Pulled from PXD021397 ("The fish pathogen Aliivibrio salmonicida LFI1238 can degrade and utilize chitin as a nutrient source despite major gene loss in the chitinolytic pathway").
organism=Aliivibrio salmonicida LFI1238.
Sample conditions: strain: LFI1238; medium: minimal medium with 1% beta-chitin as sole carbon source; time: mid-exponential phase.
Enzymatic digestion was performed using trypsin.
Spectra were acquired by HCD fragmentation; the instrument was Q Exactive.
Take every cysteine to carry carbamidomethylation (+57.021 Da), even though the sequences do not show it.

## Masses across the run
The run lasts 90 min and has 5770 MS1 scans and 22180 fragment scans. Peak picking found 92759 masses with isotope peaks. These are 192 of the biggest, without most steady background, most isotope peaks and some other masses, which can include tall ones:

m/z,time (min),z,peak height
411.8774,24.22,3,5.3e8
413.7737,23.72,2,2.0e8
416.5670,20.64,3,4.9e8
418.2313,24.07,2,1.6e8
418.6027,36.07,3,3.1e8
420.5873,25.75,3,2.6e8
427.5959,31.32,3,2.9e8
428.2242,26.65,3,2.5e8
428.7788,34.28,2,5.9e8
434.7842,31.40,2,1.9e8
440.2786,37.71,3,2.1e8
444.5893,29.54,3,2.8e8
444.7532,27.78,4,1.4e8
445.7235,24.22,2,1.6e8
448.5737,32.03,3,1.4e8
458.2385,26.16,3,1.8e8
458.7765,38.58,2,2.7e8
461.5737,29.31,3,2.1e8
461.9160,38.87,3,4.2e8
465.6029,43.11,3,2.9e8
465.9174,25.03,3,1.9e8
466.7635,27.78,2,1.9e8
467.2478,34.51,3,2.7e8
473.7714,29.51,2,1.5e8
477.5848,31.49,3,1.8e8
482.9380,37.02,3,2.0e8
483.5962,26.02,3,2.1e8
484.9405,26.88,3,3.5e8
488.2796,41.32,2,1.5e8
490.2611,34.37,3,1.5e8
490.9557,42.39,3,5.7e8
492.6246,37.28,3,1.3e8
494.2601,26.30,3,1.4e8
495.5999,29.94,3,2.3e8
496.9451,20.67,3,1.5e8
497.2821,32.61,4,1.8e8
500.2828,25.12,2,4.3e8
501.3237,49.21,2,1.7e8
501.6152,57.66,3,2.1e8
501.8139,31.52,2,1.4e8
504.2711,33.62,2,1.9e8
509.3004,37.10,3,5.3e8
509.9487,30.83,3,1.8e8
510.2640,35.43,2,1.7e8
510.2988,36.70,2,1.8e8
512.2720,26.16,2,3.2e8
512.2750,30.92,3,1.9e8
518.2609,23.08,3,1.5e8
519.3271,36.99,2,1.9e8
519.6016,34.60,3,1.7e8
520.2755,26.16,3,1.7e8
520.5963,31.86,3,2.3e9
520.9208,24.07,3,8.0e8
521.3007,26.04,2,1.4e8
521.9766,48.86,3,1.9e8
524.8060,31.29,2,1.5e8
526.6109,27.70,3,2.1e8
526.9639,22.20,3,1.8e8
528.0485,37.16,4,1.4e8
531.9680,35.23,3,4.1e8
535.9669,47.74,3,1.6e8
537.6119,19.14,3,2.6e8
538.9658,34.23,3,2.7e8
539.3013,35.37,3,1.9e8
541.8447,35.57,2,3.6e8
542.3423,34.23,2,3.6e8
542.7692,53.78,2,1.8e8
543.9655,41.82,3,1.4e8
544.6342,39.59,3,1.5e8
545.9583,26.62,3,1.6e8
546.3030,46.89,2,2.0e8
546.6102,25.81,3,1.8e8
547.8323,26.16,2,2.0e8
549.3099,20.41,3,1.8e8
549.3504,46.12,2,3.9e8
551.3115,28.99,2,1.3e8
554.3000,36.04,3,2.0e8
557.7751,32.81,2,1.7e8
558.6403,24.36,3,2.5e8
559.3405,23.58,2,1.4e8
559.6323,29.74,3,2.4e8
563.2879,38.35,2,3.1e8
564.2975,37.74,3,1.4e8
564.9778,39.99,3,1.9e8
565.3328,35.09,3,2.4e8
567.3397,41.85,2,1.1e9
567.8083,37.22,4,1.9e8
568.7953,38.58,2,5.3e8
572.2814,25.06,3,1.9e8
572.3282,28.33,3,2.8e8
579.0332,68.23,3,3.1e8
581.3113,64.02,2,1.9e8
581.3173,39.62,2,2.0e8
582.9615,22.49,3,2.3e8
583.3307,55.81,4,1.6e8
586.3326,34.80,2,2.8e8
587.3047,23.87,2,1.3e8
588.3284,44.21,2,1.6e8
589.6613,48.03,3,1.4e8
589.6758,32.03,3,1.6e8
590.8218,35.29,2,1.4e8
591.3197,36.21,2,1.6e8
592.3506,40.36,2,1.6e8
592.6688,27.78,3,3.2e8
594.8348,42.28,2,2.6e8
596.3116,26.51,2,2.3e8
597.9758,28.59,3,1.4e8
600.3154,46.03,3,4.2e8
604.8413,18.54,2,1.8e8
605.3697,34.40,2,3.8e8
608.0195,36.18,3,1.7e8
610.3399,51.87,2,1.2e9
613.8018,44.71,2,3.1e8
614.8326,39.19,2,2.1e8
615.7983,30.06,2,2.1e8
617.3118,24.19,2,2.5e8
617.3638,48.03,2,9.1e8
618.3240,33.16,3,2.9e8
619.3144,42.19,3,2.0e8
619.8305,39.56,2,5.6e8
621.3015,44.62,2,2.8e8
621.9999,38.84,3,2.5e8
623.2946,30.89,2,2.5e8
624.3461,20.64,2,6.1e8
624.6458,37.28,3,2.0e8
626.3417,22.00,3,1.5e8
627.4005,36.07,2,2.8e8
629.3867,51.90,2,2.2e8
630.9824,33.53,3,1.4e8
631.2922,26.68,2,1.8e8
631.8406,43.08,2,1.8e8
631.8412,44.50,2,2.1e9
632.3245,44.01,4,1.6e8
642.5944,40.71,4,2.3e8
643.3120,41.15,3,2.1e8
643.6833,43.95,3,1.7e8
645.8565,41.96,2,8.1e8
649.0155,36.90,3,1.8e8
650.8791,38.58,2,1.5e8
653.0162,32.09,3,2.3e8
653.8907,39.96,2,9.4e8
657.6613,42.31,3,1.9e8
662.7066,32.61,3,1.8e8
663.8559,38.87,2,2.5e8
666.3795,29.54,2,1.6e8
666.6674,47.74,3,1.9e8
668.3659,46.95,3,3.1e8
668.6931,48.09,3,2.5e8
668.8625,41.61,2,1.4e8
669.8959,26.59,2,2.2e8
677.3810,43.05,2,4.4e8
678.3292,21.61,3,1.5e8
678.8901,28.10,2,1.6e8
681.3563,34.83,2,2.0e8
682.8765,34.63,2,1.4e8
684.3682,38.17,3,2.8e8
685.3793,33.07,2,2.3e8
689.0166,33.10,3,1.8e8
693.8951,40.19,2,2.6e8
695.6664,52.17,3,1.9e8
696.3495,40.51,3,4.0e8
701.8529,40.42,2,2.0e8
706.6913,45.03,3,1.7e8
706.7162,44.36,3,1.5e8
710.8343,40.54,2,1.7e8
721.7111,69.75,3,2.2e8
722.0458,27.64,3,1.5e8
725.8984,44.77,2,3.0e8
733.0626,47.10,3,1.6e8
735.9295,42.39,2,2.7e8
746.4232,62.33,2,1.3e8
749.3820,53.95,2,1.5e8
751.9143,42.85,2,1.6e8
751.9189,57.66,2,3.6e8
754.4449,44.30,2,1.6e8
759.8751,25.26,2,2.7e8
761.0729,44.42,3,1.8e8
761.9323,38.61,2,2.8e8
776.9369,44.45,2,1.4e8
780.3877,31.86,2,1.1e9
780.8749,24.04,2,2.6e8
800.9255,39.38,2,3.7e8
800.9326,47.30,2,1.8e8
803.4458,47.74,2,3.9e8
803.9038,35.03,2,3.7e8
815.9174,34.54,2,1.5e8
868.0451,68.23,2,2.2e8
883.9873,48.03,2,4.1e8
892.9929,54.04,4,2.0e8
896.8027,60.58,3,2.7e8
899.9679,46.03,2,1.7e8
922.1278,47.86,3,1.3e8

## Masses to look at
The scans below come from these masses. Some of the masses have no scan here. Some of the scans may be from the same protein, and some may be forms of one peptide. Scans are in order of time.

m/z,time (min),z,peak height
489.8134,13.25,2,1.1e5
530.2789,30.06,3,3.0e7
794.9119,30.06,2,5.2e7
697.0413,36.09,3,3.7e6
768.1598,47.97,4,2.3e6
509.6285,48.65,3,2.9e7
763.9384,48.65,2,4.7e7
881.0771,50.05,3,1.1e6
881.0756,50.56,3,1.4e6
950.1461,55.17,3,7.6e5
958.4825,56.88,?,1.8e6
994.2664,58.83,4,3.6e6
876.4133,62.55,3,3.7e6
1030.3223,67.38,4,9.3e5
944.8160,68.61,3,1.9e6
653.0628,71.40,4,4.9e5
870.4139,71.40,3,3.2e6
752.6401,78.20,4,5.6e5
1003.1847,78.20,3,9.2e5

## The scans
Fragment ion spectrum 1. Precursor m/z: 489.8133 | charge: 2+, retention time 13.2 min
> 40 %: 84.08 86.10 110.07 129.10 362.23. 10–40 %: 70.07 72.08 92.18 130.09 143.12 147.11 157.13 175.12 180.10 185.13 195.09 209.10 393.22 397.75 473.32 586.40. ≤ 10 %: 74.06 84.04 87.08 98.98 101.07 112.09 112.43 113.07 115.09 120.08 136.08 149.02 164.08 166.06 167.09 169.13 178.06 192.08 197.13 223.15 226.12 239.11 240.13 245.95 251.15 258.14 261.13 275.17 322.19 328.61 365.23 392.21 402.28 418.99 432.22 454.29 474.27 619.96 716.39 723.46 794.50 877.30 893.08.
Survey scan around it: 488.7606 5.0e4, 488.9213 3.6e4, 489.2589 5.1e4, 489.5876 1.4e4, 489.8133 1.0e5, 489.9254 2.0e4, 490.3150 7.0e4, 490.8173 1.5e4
Matches:
1. ALAHLAVKR [0.99]
Protein: Octaprenyl diphosphate synthase (ispB, B6EL40)
What each peak is: 72.08 Imm-V | 84.08 Imm-K-17 | 86.10 Imm-L/I | 110.07 Imm-H | 112.09 Imm-R-17 | 157.13 a2 | 175.12 y1 | 185.13 b2 | 209.10 AH internal | 223.15 HL-28 internal | 251.15 HL internal | 322.19 LAH internal | 362.23 y6^2 | 365.23 a4 | 393.22 b4 | 397.75 y7^2 | 402.28 y3 | 454.29 y8^2 | 473.32 y4 | 586.40 y5 | 723.46 y6 | 794.50 y7

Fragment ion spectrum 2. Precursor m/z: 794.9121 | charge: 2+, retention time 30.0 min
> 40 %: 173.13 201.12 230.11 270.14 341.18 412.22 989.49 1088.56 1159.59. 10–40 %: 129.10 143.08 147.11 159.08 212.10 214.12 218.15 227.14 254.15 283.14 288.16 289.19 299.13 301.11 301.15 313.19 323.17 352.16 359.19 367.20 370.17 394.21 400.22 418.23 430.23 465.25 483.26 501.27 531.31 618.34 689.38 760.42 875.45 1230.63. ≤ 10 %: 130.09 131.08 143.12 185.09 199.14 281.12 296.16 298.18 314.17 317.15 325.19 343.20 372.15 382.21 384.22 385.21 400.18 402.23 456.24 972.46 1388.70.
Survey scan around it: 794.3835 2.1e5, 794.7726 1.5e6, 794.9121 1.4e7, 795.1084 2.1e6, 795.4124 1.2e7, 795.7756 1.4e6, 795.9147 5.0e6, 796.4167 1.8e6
Matches:
1. SLSAAAVNDAASLEAAK [0.99]
Protein: Malonyl CoA-acyl carrier protein transacylase (fabD, B6EIZ9)
What each peak is: 129.10 y1-18 | 130.09 y1-17 | 131.08 SA-28 internal | 143.08 AA internal | 147.11 y1 | 159.08 SA internal | 173.13 a2 | 201.12 b2 | 212.10 SAA-18 internal | 214.12 VN internal | 218.15 y2 | 230.11 SAA internal | 270.14 b3-18 | 288.16 b3 | 289.19 y3 | 296.16 LEA-18 internal | 301.11 NDA internal | 301.15 SAAA internal | 313.19 AAAV internal | 314.17 LEA internal | 341.18 b4-18 | 343.20 LSAA internal | 359.19 b4 | 372.15 NDAA internal | 385.21 LEAA internal | 400.18 AVND internal | 400.22 y4-18 | 402.23 a5 | 412.22 b5-18 | 418.23 y4 | 430.23 b5 | 483.26 b6-18 | 501.27 b6 | 531.31 y5 | 618.34 y6 | 689.38 y7 | 760.42 y8 | 875.45 y9 | 972.46 y10-17 | 989.49 y10 | 1088.56 y11 | 1159.59 y12 | 1230.63 y13 | 1388.70 y15

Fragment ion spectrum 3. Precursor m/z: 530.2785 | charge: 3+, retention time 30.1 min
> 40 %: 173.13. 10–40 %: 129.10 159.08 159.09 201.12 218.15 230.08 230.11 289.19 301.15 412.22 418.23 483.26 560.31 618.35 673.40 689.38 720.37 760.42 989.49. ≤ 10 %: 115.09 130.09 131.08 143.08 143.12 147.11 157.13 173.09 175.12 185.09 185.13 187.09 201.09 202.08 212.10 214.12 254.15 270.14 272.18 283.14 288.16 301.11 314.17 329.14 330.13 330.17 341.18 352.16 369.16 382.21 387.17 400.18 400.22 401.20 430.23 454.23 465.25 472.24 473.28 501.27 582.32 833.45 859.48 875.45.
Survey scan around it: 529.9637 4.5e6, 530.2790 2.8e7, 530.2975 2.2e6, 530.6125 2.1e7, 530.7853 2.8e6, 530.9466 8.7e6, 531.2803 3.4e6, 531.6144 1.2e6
The same neutral mass as scan 2, at another charge and at about the same time. The peaks in common include that scan's y2, y3, y4, y6, y7, y8, y9 and y10.
Matches:
1. SLSAAAVNDAASLEAAK [0.99]
Protein: Malonyl CoA-acyl carrier protein transacylase (fabD, B6EIZ9)
What each peak is: 115.09 AA-28 internal | 129.10 y1-18 | 130.09 y1-17 | 131.08 SA-28 internal | 143.08 AA internal | 147.11 y1 | 159.08 SA internal | 173.09 EA-28 internal | 173.13 a2 | 201.09 EA internal | 201.12 b2 | 202.08 ND-28 internal | 212.10 SAA-18 internal | 214.12 VN internal | 218.15 y2 | 230.08 ND internal | 230.11 SAA internal | 270.14 b3-18 | 288.16 b3 | 289.19 y3 | 301.11 NDA internal | 301.15 SAAA internal | 314.17 LEA internal | 329.14 VND internal | 330.17 SLE internal | 341.18 b4-18 | 400.18 AVND internal | 400.22 y4-18 | 401.20 y4-17 | 412.22 b5-18 | 418.23 y4 | 430.23 b5 | 483.26 b6-18 | 501.27 b6 | 582.32 b7-18 | 618.35 y6 | 689.38 y7 | 760.42 y8 | 875.45 y9 | 989.49 y10

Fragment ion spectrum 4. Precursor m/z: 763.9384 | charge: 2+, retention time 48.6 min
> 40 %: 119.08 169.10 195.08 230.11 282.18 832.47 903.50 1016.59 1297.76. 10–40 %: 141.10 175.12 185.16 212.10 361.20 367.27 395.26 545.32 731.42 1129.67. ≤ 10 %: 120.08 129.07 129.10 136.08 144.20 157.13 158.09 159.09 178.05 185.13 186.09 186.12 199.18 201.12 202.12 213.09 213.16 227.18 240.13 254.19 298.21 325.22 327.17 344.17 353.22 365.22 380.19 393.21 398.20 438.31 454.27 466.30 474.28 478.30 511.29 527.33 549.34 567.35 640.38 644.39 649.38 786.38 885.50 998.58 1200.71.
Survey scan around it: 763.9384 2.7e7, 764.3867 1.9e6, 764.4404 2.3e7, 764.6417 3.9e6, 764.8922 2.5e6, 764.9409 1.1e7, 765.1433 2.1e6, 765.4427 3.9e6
Matches:
1. TQPALLATSVALWR [0.99]
Protein: Malonyl CoA-acyl carrier protein transacylase (fabD, B6EIZ9)
What each peak is: 141.10 PA-28 internal | 157.13 AL-28 internal | 158.09 y1-17 | 159.09 Imm-W | 169.10 PA internal | 175.12 y1 | 185.13 AL internal | 199.18 LL-28 internal | 202.12 a2 | 212.10 b2-18 | 213.09 b2-17 | 227.18 LL internal | 230.11 b2 | 282.18 PAL internal | 298.21 ALL internal | 327.17 b3 | 344.17 y2-17 | 361.20 y2 | 380.19 b4-18 | 395.26 PALL internal | 398.20 b4 | 466.30 PALLA internal | 474.28 y3 | 511.29 b5 | 545.32 y4 | 567.35 PALLAT internal | 640.38 y12-18^2 | 644.39 y5 | 649.38 y12^2 | 731.42 y6 | 832.47 y7 | 885.50 y8-18 | 903.50 y8 | 998.58 y9-18 | 1016.59 y9 | 1129.67 y10 | 1200.71 y11 | 1297.76 y12

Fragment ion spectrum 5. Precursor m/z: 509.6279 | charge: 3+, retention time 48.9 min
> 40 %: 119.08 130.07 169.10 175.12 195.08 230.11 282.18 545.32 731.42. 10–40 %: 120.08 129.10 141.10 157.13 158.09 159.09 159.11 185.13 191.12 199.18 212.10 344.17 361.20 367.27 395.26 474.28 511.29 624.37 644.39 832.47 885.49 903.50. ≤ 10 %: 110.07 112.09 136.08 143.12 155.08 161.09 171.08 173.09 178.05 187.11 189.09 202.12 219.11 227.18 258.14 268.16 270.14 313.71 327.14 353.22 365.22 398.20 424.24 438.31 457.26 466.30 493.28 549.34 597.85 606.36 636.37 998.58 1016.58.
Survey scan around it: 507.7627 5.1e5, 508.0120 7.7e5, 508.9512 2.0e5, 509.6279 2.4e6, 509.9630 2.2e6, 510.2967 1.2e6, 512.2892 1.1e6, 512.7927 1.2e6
Same neutral mass as scan 4, at another charge and at about the same time. The peaks in common include scan 4's y2, y3, y4, y5, y6, y7, y8 and y9.
Matches:
1. TQPALLATSVALWR [0.99]
Protein: Malonyl CoA-acyl carrier protein transacylase (fabD, B6EIZ9)
What each peak is: 112.09 Imm-R-17 | 141.10 PA-28 internal | 155.08 AT-18 internal | 157.13 AL-28 internal | 158.09 y1-17 | 159.09 Imm-W | 159.11 SV-28 internal | 161.09 TS-28 internal | 169.10 PA internal | 171.08 TS-18 internal | 173.09 AT internal | 175.12 y1 | 185.13 AL internal | 187.11 SV internal | 189.09 TS internal | 199.18 LL-28 internal | 202.12 a2 | 212.10 b2-18 | 227.18 LL internal | 230.11 b2 | 258.14 SVA internal | 282.18 PAL internal | 344.17 y2-17 | 361.20 y2 | 395.26 PALL internal | 398.20 b4 | 457.26 y3-17 | 466.30 PALLA internal | 474.28 y3 | 493.28 b5-18 | 511.29 b5 | 545.32 y4 | 606.36 b6-18 | 624.37 b6 | 644.39 y5 | 731.42 y6 | 832.47 y7 | 885.49 y8-18 | 903.50 y8 | 998.58 y9-18 | 1016.58 y9

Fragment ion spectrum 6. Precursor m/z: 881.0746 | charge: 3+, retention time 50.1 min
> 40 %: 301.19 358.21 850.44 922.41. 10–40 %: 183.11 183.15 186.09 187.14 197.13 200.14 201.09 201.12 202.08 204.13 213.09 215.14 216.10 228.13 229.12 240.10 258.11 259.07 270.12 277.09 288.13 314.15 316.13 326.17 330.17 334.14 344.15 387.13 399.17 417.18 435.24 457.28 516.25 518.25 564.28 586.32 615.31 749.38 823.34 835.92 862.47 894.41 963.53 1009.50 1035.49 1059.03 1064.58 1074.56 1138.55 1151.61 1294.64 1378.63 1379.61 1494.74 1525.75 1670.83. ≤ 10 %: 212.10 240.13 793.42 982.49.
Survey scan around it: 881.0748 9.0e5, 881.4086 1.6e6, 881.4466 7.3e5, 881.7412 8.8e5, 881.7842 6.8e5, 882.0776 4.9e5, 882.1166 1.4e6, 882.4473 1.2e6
Matches:
1. WTEVVEQM[Oxidation]AEQGVEM[Oxidation]LYEVGPGK [0.99]
Protein: Malonyl CoA-acyl carrier protein transacylase (fabD, B6EIZ9)
What each peak is: 204.13 y2 | 212.10 GPG internal | 270.12 b2-18 | 288.13 b2 | 301.19 y3 | 330.17 TEV internal | 358.21 y4 | 399.17 b3-18 | 417.18 b3 | 457.28 y5 | 516.25 b4 | 586.32 y6 | 615.31 b5 | 749.38 y7 | 862.47 y8 | 1009.50 y9 | 1138.55 y10 | 1294.64 y12

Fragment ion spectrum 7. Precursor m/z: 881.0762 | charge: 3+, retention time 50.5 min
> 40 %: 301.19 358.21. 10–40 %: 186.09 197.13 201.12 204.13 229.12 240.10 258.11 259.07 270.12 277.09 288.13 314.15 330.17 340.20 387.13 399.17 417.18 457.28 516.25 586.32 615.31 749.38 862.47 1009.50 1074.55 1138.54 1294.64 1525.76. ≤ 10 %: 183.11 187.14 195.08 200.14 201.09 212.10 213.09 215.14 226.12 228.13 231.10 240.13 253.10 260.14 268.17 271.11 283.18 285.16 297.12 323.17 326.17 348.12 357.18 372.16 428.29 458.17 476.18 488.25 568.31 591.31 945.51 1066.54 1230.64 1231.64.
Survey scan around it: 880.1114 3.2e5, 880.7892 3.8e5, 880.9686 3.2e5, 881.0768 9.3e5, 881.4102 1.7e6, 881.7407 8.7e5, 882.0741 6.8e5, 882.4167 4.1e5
Same precursor as scan 6 and at about the same time. Recurring here: that scan's y4, y5, y6, y7, y8, y9, y10 and y12.
Matches:
1. WTEVVEQM[Oxidation]AEQGVEM[Oxidation]LYEVGPGK [0.99]
Protein: Malonyl CoA-acyl carrier protein transacylase (fabD, B6EIZ9)
What each peak is: 186.09 QG internal | 201.09 AE internal | 201.12 EV-28 internal | 204.13 y2 | 212.10 GPG internal | 213.09 TE-18 internal | 229.12 EV internal | 231.10 TE internal | 240.10 EQ-18 internal | 258.11 EQ internal | 259.07 EM[Oxidation]-18 internal | 260.14 a2 | 270.12 b2-18 | 277.09 EM[Oxidation] internal | 283.18 y3-18 | 285.16 QGV internal | 288.13 b2 | 301.19 y3 | 330.17 TEV internal | 340.20 y4-18 | 348.12 M[Oxidation]AE internal | 357.18 VEQ internal | 358.21 y4 | 399.17 b3-18 | 417.18 b3 | 457.28 y5 | 476.18 EQM[Oxidation]A internal | 488.25 a4 | 516.25 b4 | 568.31 y6-18 | 586.32 y6 | 615.31 b5 | 749.38 y7 | 862.47 y8 | 945.51 y9-64 | 1009.50 y9 | 1074.55 y10-64 | 1138.54 y10 | 1230.64 y12-64 | 1231.64 y12-64 M+1 | 1294.64 y12

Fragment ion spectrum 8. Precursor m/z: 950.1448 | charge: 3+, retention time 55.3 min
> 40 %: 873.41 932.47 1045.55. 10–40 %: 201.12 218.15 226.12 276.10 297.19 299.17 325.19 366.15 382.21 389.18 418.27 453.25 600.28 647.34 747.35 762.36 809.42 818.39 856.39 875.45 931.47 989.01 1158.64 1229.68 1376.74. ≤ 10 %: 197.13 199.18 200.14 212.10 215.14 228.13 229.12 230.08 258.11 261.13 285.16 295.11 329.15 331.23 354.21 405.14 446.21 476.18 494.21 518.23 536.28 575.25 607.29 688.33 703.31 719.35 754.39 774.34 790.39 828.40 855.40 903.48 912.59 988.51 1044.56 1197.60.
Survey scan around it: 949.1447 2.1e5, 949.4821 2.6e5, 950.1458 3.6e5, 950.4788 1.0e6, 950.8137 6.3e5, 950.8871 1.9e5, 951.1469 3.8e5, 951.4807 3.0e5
Matches:
1. GQLM[Oxidation]QEAVPAGVGAM[Oxidation]FAIIGLDNDSIAK [0.99]
Protein: Malonyl CoA-acyl carrier protein transacylase (fabD, B6EIZ9)
What each peak is: 197.13 VP internal | 200.14 y2-18 | 201.12 y2-17 | 218.15 y2 | 226.12 PAG internal | 228.13 AGV internal | 229.12 LD internal | 230.08 DN internal | 258.11 QE internal | 261.13 LM[Oxidation] internal | 276.10 M[Oxidation]Q internal | 285.16 AGVG internal | 295.11 M[Oxidation]F internal | 299.17 b3 | 325.19 VPAG internal | 329.15 QEA internal | 331.23 y3 | 366.15 AM[Oxidation]F internal | 382.21 b4-64 | 389.18 QLM[Oxidation] internal | 405.14 M[Oxidation]QE internal | 418.27 y4 | 446.21 b4 | 453.25 PAGVGA internal | 476.18 M[Oxidation]QEA internal | 518.23 LM[Oxidation]QE internal | 647.34 y6 | 703.31 b6 | 762.36 y7 | 774.34 b7 | 809.42 b8-64 | 855.40 b8-18 | 856.39 b8-17 | 873.41 b8 | 875.45 y8 | 931.47 y19-17^2 | 932.47 y9 | 988.51 y20^2 | 989.01 y20^2 M+1 | 1045.55 y10 | 1158.64 y11 | 1197.60 b12 | 1229.68 y12 | 1376.74 y13

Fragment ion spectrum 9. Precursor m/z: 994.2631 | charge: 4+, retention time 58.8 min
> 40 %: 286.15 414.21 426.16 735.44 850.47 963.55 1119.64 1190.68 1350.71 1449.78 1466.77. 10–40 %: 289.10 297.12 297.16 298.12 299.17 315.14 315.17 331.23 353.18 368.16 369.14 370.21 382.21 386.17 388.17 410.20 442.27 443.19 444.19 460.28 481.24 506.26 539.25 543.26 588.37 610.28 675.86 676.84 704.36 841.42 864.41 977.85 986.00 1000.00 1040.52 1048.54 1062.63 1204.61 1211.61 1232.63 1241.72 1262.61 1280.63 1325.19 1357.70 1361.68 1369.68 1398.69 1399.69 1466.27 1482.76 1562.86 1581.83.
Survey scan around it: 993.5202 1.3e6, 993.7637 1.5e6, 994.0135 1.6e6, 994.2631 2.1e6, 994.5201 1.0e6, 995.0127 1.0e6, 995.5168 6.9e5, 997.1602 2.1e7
Matches:
1. VWQEQGLAQPSVLAGHSLGEYSALVCAGVIDFKEAIK at M+3 [0.95]
Protein: Malonyl CoA-acyl carrier protein transacylase (fabD, B6EIZ9)
What each peak is: 286.15 b2 | 289.10 CAG internal | 297.16 AQP internal | 299.17 QGL internal | 315.14 WQ internal | 331.23 y3 | 368.16 QEQ-18 internal | 370.21 QGLA internal | 386.17 QEQ internal | 388.17 VCAG internal | 414.21 b3 | 442.27 y4-18 | 443.19 QEQG internal | 444.19 WQE internal | 460.28 y4 | 543.26 b4 | 588.37 y5 | 675.86 y12^2 | 735.44 y6 | 841.42 b7 | 850.47 y7 | 963.55 y8 | 977.85 y28^3 | 1040.52 b9 | 1062.63 y9 | 1119.64 y10 | 1190.68 y11 | 1232.63 y23^2 | 1350.71 y12 | 1449.78 y13 | 1466.27 y28^2 | 1466.77 y28^2 M+1 | 1562.86 y14

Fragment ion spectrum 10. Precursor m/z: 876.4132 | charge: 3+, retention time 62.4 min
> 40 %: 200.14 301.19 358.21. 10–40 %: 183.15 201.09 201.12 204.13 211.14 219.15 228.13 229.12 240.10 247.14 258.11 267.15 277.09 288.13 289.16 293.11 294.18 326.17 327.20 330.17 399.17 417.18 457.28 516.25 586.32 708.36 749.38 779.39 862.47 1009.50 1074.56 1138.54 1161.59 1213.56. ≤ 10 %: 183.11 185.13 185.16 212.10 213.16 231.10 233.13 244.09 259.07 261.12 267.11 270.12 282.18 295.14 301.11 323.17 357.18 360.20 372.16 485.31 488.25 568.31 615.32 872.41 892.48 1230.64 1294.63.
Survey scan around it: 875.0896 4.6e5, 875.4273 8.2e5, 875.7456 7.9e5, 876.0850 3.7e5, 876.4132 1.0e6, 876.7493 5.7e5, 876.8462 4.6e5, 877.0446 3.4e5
Matches:
1. WTEVVEQMAEQGVEM[Oxidation]LYEVGPGK at M+2 [0.98]
Protein: Malonyl CoA-acyl carrier protein transacylase (fabD, B6EIZ9)
What each peak is: 204.13 y2 | 212.10 GPG internal | 270.12 b2-18 | 288.13 b2 | 301.19 y3 | 330.17 TEV internal | 357.18 VEQ internal | 358.21 y4 | 399.17 b3-18 | 417.18 b3 | 457.28 y5 | 488.25 a4 | 516.25 b4 | 568.31 y6-18 | 586.32 y6 | 615.32 b5 | 749.38 y7 | 862.47 y8 | 872.41 b7 | 1009.50 y9 | 1138.54 y10 | 1230.64 y12-64 | 1294.63 y12

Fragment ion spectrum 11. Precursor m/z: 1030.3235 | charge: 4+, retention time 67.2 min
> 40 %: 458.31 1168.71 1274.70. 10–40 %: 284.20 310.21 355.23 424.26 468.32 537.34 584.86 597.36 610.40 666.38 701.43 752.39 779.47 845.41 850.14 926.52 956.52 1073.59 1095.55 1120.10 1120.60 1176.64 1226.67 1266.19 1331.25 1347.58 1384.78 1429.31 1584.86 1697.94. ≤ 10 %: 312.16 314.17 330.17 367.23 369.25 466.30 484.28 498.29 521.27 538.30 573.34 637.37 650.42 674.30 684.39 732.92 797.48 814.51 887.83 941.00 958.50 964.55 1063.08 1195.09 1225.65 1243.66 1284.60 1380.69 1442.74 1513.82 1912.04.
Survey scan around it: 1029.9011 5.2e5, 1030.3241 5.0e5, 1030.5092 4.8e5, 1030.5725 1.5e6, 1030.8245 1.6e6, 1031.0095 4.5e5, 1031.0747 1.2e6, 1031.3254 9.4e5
Matches:
1. LAVALESIEFSTPVLPVINNVDVIAETDPEKIKDALVR [0.99]
Protein: Malonyl CoA-acyl carrier protein transacylase (fabD, B6EIZ9)
What each peak is: 284.20 b3 | 310.21 PVL internal | 312.16 LES-18 internal | 314.17 ALE internal | 330.17 LES internal | 355.23 b4 | 424.26 PVIN internal | 458.31 y4 | 468.32 b5 | 538.30 PVINN internal | 573.34 y5 | 584.86 y10^2 | 597.36 b6 | 637.37 PVINNV internal | 666.38 b7-18 | 684.39 b7 | 701.43 y6 | 779.47 b8-18 | 797.48 b8 | 814.51 y7 | 850.14 y23^3 | 887.83 y24^3 | 926.52 b9 | 956.52 y17^2 | 1063.08 y19^2 | 1073.59 b10 | 1120.10 y20^2 | 1120.60 y20^2 M+1 | 1168.71 y10 | 1176.64 y21^2 | 1243.66 b12-18 | 1266.19 y23-17^2 | 1274.70 y23^2 | 1331.25 y24^2 | 1384.78 y12 | 1429.31 y26^2 | 1513.82 y13 | 1584.86 y14 | 1697.94 y15 | 1912.04 y17

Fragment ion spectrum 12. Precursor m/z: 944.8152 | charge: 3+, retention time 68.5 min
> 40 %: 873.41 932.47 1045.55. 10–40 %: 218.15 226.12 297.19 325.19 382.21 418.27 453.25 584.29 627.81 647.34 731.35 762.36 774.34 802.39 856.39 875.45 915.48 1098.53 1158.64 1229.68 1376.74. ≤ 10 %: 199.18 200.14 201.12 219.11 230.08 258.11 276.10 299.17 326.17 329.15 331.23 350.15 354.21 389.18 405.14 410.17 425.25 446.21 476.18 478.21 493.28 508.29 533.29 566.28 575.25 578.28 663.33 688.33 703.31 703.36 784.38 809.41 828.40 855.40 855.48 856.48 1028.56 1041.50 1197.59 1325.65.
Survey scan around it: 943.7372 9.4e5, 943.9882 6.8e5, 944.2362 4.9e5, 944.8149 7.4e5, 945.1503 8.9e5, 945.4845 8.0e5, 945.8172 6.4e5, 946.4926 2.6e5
Compared with scan 8, the neutral mass is about 15.99 Da lighter. Shared peaks include that scan's y6, y7, y8, y9, y10, y11, y12 and y13.
Matches:
1. GQLM[Oxidation]QEAVPAGVGAMFAIIGLDNDSIAK [0.99]
Protein: Malonyl CoA-acyl carrier protein transacylase (fabD, B6EIZ9)
What each peak is: 200.14 y2-18 | 201.12 y2-17 | 218.15 y2 | 219.11 FA internal | 226.12 PAG internal | 230.08 DN internal | 258.11 QE internal | 276.10 M[Oxidation]Q internal | 299.17 b3 | 325.19 VPAG internal | 329.15 QEA internal | 331.23 y3 | 350.15 AMF internal | 382.21 b4-64 | 389.18 QLM[Oxidation] internal | 405.14 M[Oxidation]QE internal | 418.27 y4 | 446.21 b4 | 453.25 PAGVGA internal | 476.18 M[Oxidation]QEA internal | 533.29 y5 | 647.34 y6 | 703.31 b6 | 762.36 y7 | 774.34 b7 | 809.41 y16-18^2 | 855.40 b8-18 | 856.39 b8-17 | 873.41 b8 | 875.45 y8 | 932.47 y9 | 1041.50 b10 | 1045.55 y10 | 1098.53 b11 | 1158.64 y11 | 1197.59 b12 | 1229.68 y12 | 1325.65 b14 | 1376.74 y13

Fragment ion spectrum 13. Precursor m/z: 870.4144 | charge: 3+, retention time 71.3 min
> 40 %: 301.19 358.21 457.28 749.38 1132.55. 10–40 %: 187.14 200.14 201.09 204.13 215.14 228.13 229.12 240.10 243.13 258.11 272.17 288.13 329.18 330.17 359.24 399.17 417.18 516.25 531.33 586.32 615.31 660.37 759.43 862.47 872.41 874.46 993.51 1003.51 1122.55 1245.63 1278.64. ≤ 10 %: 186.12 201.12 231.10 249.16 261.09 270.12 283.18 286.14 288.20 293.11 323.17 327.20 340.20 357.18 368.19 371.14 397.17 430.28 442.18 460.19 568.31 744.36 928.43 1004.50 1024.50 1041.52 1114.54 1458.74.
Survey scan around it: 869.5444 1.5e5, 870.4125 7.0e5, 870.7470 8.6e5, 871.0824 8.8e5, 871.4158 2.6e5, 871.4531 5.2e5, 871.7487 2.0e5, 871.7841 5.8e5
Relative to scan 6, this peptide measures about 31.98 Da lighter. Recurring here: scan 6's b5, y2, y3, y4, y5, y6, y7 and y8.
Matches:
1. WTEVVEQMAEQGVEMLYEVGPGK [0.99]
Protein: Malonyl CoA-acyl carrier protein transacylase (fabD, B6EIZ9)
What each peak is: 186.12 y2-18 | 201.09 AE internal | 201.12 EV-28 internal | 204.13 y2 | 229.12 EV internal | 231.10 TE internal | 240.10 EQ-18 internal | 258.11 EQ internal | 261.09 EM internal | 270.12 b2-18 | 283.18 y3-18 | 286.14 GVE internal | 288.13 b2 | 293.11 YE internal | 301.19 y3 | 330.17 TEV internal | 340.20 y4-18 | 357.18 VEQ internal | 358.21 y4 | 399.17 b3-18 | 417.18 b3 | 457.28 y5 | 460.19 EQMA internal | 516.25 b4 | 568.31 y6-18 | 586.32 y6 | 615.31 b5 | 744.36 b6 | 749.38 y7 | 862.47 y8 | 872.41 b7 | 993.51 y9 | 1122.55 y10 | 1278.64 y12

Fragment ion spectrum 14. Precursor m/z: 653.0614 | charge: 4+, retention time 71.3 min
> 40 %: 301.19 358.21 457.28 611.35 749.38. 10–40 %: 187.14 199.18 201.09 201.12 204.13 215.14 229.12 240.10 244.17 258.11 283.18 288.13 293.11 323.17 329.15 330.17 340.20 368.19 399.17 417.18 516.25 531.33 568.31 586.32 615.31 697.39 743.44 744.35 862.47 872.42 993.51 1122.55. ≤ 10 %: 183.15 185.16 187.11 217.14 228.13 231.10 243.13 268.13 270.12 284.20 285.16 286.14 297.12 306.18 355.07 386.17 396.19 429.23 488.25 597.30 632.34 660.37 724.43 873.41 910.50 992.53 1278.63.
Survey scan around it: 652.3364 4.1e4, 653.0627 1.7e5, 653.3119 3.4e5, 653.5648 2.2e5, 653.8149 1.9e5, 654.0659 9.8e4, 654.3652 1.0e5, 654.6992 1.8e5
The same neutral mass as scan 13, in a different charge state and at about the same time. The peaks in common include scan 13's y4, y5, y6, y7, y8, y9, y10 and y12.
Matches:
1. WTEVVEQMAEQGVEMLYEVGPGK [0.99]
Protein: Malonyl CoA-acyl carrier protein transacylase (fabD, B6EIZ9)
What each peak is: 187.11 y2-17 | 201.09 AE internal | 201.12 EV-28 internal | 204.13 y2 | 229.12 EV internal | 231.10 TE internal | 240.10 EQ-18 internal | 258.11 EQ internal | 268.13 GVE-18 internal | 270.12 b2-18 | 283.18 y3-18 | 285.16 QGV internal | 286.14 GVE internal | 288.13 b2 | 293.11 YE internal | 301.19 y3 | 329.15 AEQ internal | 330.17 TEV internal | 340.20 y4-18 | 358.21 y4 | 386.17 AEQG internal | 399.17 b3-18 | 417.18 b3 | 429.23 TEVV internal | 457.28 y5 | 488.25 y9-18^2 | 516.25 b4 | 568.31 y6-18 | 586.32 y6 | 597.30 b5-18 | 615.31 b5 | 744.35 b6 | 749.38 y7 | 862.47 y8 | 872.42 b7 | 993.51 y9 | 1122.55 y10 | 1278.63 y12

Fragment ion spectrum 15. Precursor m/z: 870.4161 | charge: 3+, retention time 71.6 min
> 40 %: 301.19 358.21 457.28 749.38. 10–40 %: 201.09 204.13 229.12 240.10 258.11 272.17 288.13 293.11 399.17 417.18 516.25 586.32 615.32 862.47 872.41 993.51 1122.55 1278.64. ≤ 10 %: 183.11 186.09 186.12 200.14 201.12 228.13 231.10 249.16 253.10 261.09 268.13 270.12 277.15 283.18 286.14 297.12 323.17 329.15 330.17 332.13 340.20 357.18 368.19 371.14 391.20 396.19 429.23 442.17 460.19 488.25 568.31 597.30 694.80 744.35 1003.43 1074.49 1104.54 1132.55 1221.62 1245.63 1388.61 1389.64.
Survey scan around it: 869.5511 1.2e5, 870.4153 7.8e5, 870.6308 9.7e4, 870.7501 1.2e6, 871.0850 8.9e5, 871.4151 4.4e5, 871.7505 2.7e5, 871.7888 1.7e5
The same precursor as scan 13 and at about the same time. Recurring here: scan 13's y4, y5, y6, y7, y8, y9, y10 and y12.
Matches:
1. WTEVVEQMAEQGVEMLYEVGPGK [0.99]
Protein: Malonyl CoA-acyl carrier protein transacylase (fabD, B6EIZ9)
What each peak is: 186.09 QG internal | 186.12 y2-18 | 201.09 AE internal | 201.12 EV-28 internal | 204.13 y2 | 229.12 EV internal | 231.10 TE internal | 240.10 EQ-18 internal | 249.16 LY-28 internal | 258.11 EQ internal | 261.09 EM internal | 268.13 GVE-18 internal | 270.12 b2-18 | 277.15 LY internal | 283.18 y3-18 | 286.14 GVE internal | 288.13 b2 | 293.11 YE internal | 301.19 y3 | 329.15 AEQ internal | 330.17 TEV internal | 332.13 MAE internal | 340.20 y4-18 | 357.18 VEQ internal | 358.21 y4 | 399.17 b3-18 | 417.18 b3 | 429.23 TEVV internal | 457.28 y5 | 460.19 EQMA internal | 488.25 y9-18^2 | 516.25 b4 | 568.31 y6-18 | 586.32 y6 | 597.30 b5-18 | 615.32 b5 | 744.35 b6 | 749.38 y7 | 862.47 y8 | 872.41 b7 | 993.51 y9 | 1074.49 b9 | 1104.54 y10-18 | 1122.55 y10 | 1221.62 y11 | 1278.64 y12 | 1388.61 b12

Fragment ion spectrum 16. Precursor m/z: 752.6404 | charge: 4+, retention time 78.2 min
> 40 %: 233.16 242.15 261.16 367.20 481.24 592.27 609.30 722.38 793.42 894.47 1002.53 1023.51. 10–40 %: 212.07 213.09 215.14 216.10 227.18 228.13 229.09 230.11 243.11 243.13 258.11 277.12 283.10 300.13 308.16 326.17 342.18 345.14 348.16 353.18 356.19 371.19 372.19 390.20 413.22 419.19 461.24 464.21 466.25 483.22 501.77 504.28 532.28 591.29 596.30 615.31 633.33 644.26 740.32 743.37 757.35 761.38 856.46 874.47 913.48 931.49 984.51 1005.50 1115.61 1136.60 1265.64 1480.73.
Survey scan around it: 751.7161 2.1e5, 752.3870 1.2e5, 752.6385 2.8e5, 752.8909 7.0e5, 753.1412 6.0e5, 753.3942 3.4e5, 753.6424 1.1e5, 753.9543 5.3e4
Matches:
1. LFEAATQIGAILNNASQEIETALQNYGK [0.99]
Protein: Octaprenyl diphosphate synthase (ispB, B6EL40)
What each peak is: 215.14 EI-28 internal | 216.10 SQ internal | 227.18 IL internal | 228.13 LN internal | 229.09 NN internal | 230.11 TQ internal | 233.16 a2 | 242.15 QI internal | 243.11 QN internal | 243.13 EI internal | 258.11 QE internal | 261.16 b2 | 277.12 FE internal | 300.13 NNA internal | 342.18 LNN internal | 345.14 SQE internal | 348.16 FEA internal | 353.18 y6-17^2 | 356.19 LQN internal | 367.20 y3 | 371.19 QEI internal | 372.19 b3-18 | 390.20 b3 | 413.22 LNNA internal | 419.19 FEAA internal | 461.24 b4 | 464.21 y4-17 | 481.24 y4 | 504.28 a5 | 532.28 b5 | 592.27 y5-17 | 609.30 y5 | 615.31 b6-18 | 633.33 b6 | 722.38 y6 | 743.37 b7-18 | 761.38 b7 | 793.42 y7 | 856.46 b8-18 | 874.47 b8 | 894.47 y8 | 913.48 b9-18 | 931.49 b9 | 984.51 b10-18 | 1002.53 b10 | 1005.50 y9-18 | 1023.51 y9 | 1115.61 b11 | 1136.60 y10 | 1265.64 y11 | 1480.73 y13

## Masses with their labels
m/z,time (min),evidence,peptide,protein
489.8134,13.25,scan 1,ALAHLAVKR,ispB
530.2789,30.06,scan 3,SLSAAAVNDAASLEAAK,fabD
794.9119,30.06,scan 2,SLSAAAVNDAASLEAAK,fabD
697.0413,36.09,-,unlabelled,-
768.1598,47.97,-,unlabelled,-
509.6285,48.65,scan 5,TQPALLATSVALWR,fabD
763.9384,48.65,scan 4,TQPALLATSVALWR,fabD
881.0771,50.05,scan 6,WTEVVEQM[Oxidation]AEQGVEM[Oxidation]LYEVGPGK,fabD
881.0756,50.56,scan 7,WTEVVEQM[Oxidation]AEQGVEM[Oxidation]LYEVGPGK,fabD
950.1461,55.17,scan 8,GQLM[Oxidation]QEAVPAGVGAM[Oxidation]FAIIGLDNDSIAK,fabD
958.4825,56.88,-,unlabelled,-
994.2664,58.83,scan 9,VWQEQGLAQPSVLAGHSLGEYSALVCAGVIDFKEAIK at M+3,fabD
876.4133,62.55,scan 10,WTEVVEQMAEQGVEM[Oxidation]LYEVGPGK at M+2,fabD
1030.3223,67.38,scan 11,LAVALESIEFSTPVLPVINNVDVIAETDPEKIKDALVR,fabD
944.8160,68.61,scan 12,GQLM[Oxidation]QEAVPAGVGAMFAIIGLDNDSIAK,fabD
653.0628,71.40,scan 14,WTEVVEQMAEQGVEMLYEVGPGK,fabD
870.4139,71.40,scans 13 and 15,WTEVVEQMAEQGVEMLYEVGPGK,fabD
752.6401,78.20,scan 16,LFEAATQIGAILNNASQEIETALQNYGK,ispB
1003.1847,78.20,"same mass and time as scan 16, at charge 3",LFEAATQIGAILNNASQEIETALQNYGK,ispB

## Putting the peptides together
- Scans 1 and 16: 2 peptides of Octaprenyl diphosphate synthase (ispB, B6EL40). These scans cover residues 174-201 and 313-321 of its 323 residues.
- Scans 2, 3, 4, 5, 6, 7, 8, 9, 10, 11, 12, 13, 14 and 15: 6 peptides of Malonyl CoA-acyl carrier protein transacylase (fabD, B6EIZ9). These scans cover residues 62-112, 118-145, 212-249, 257-279 and 291-307 of its 307 residues.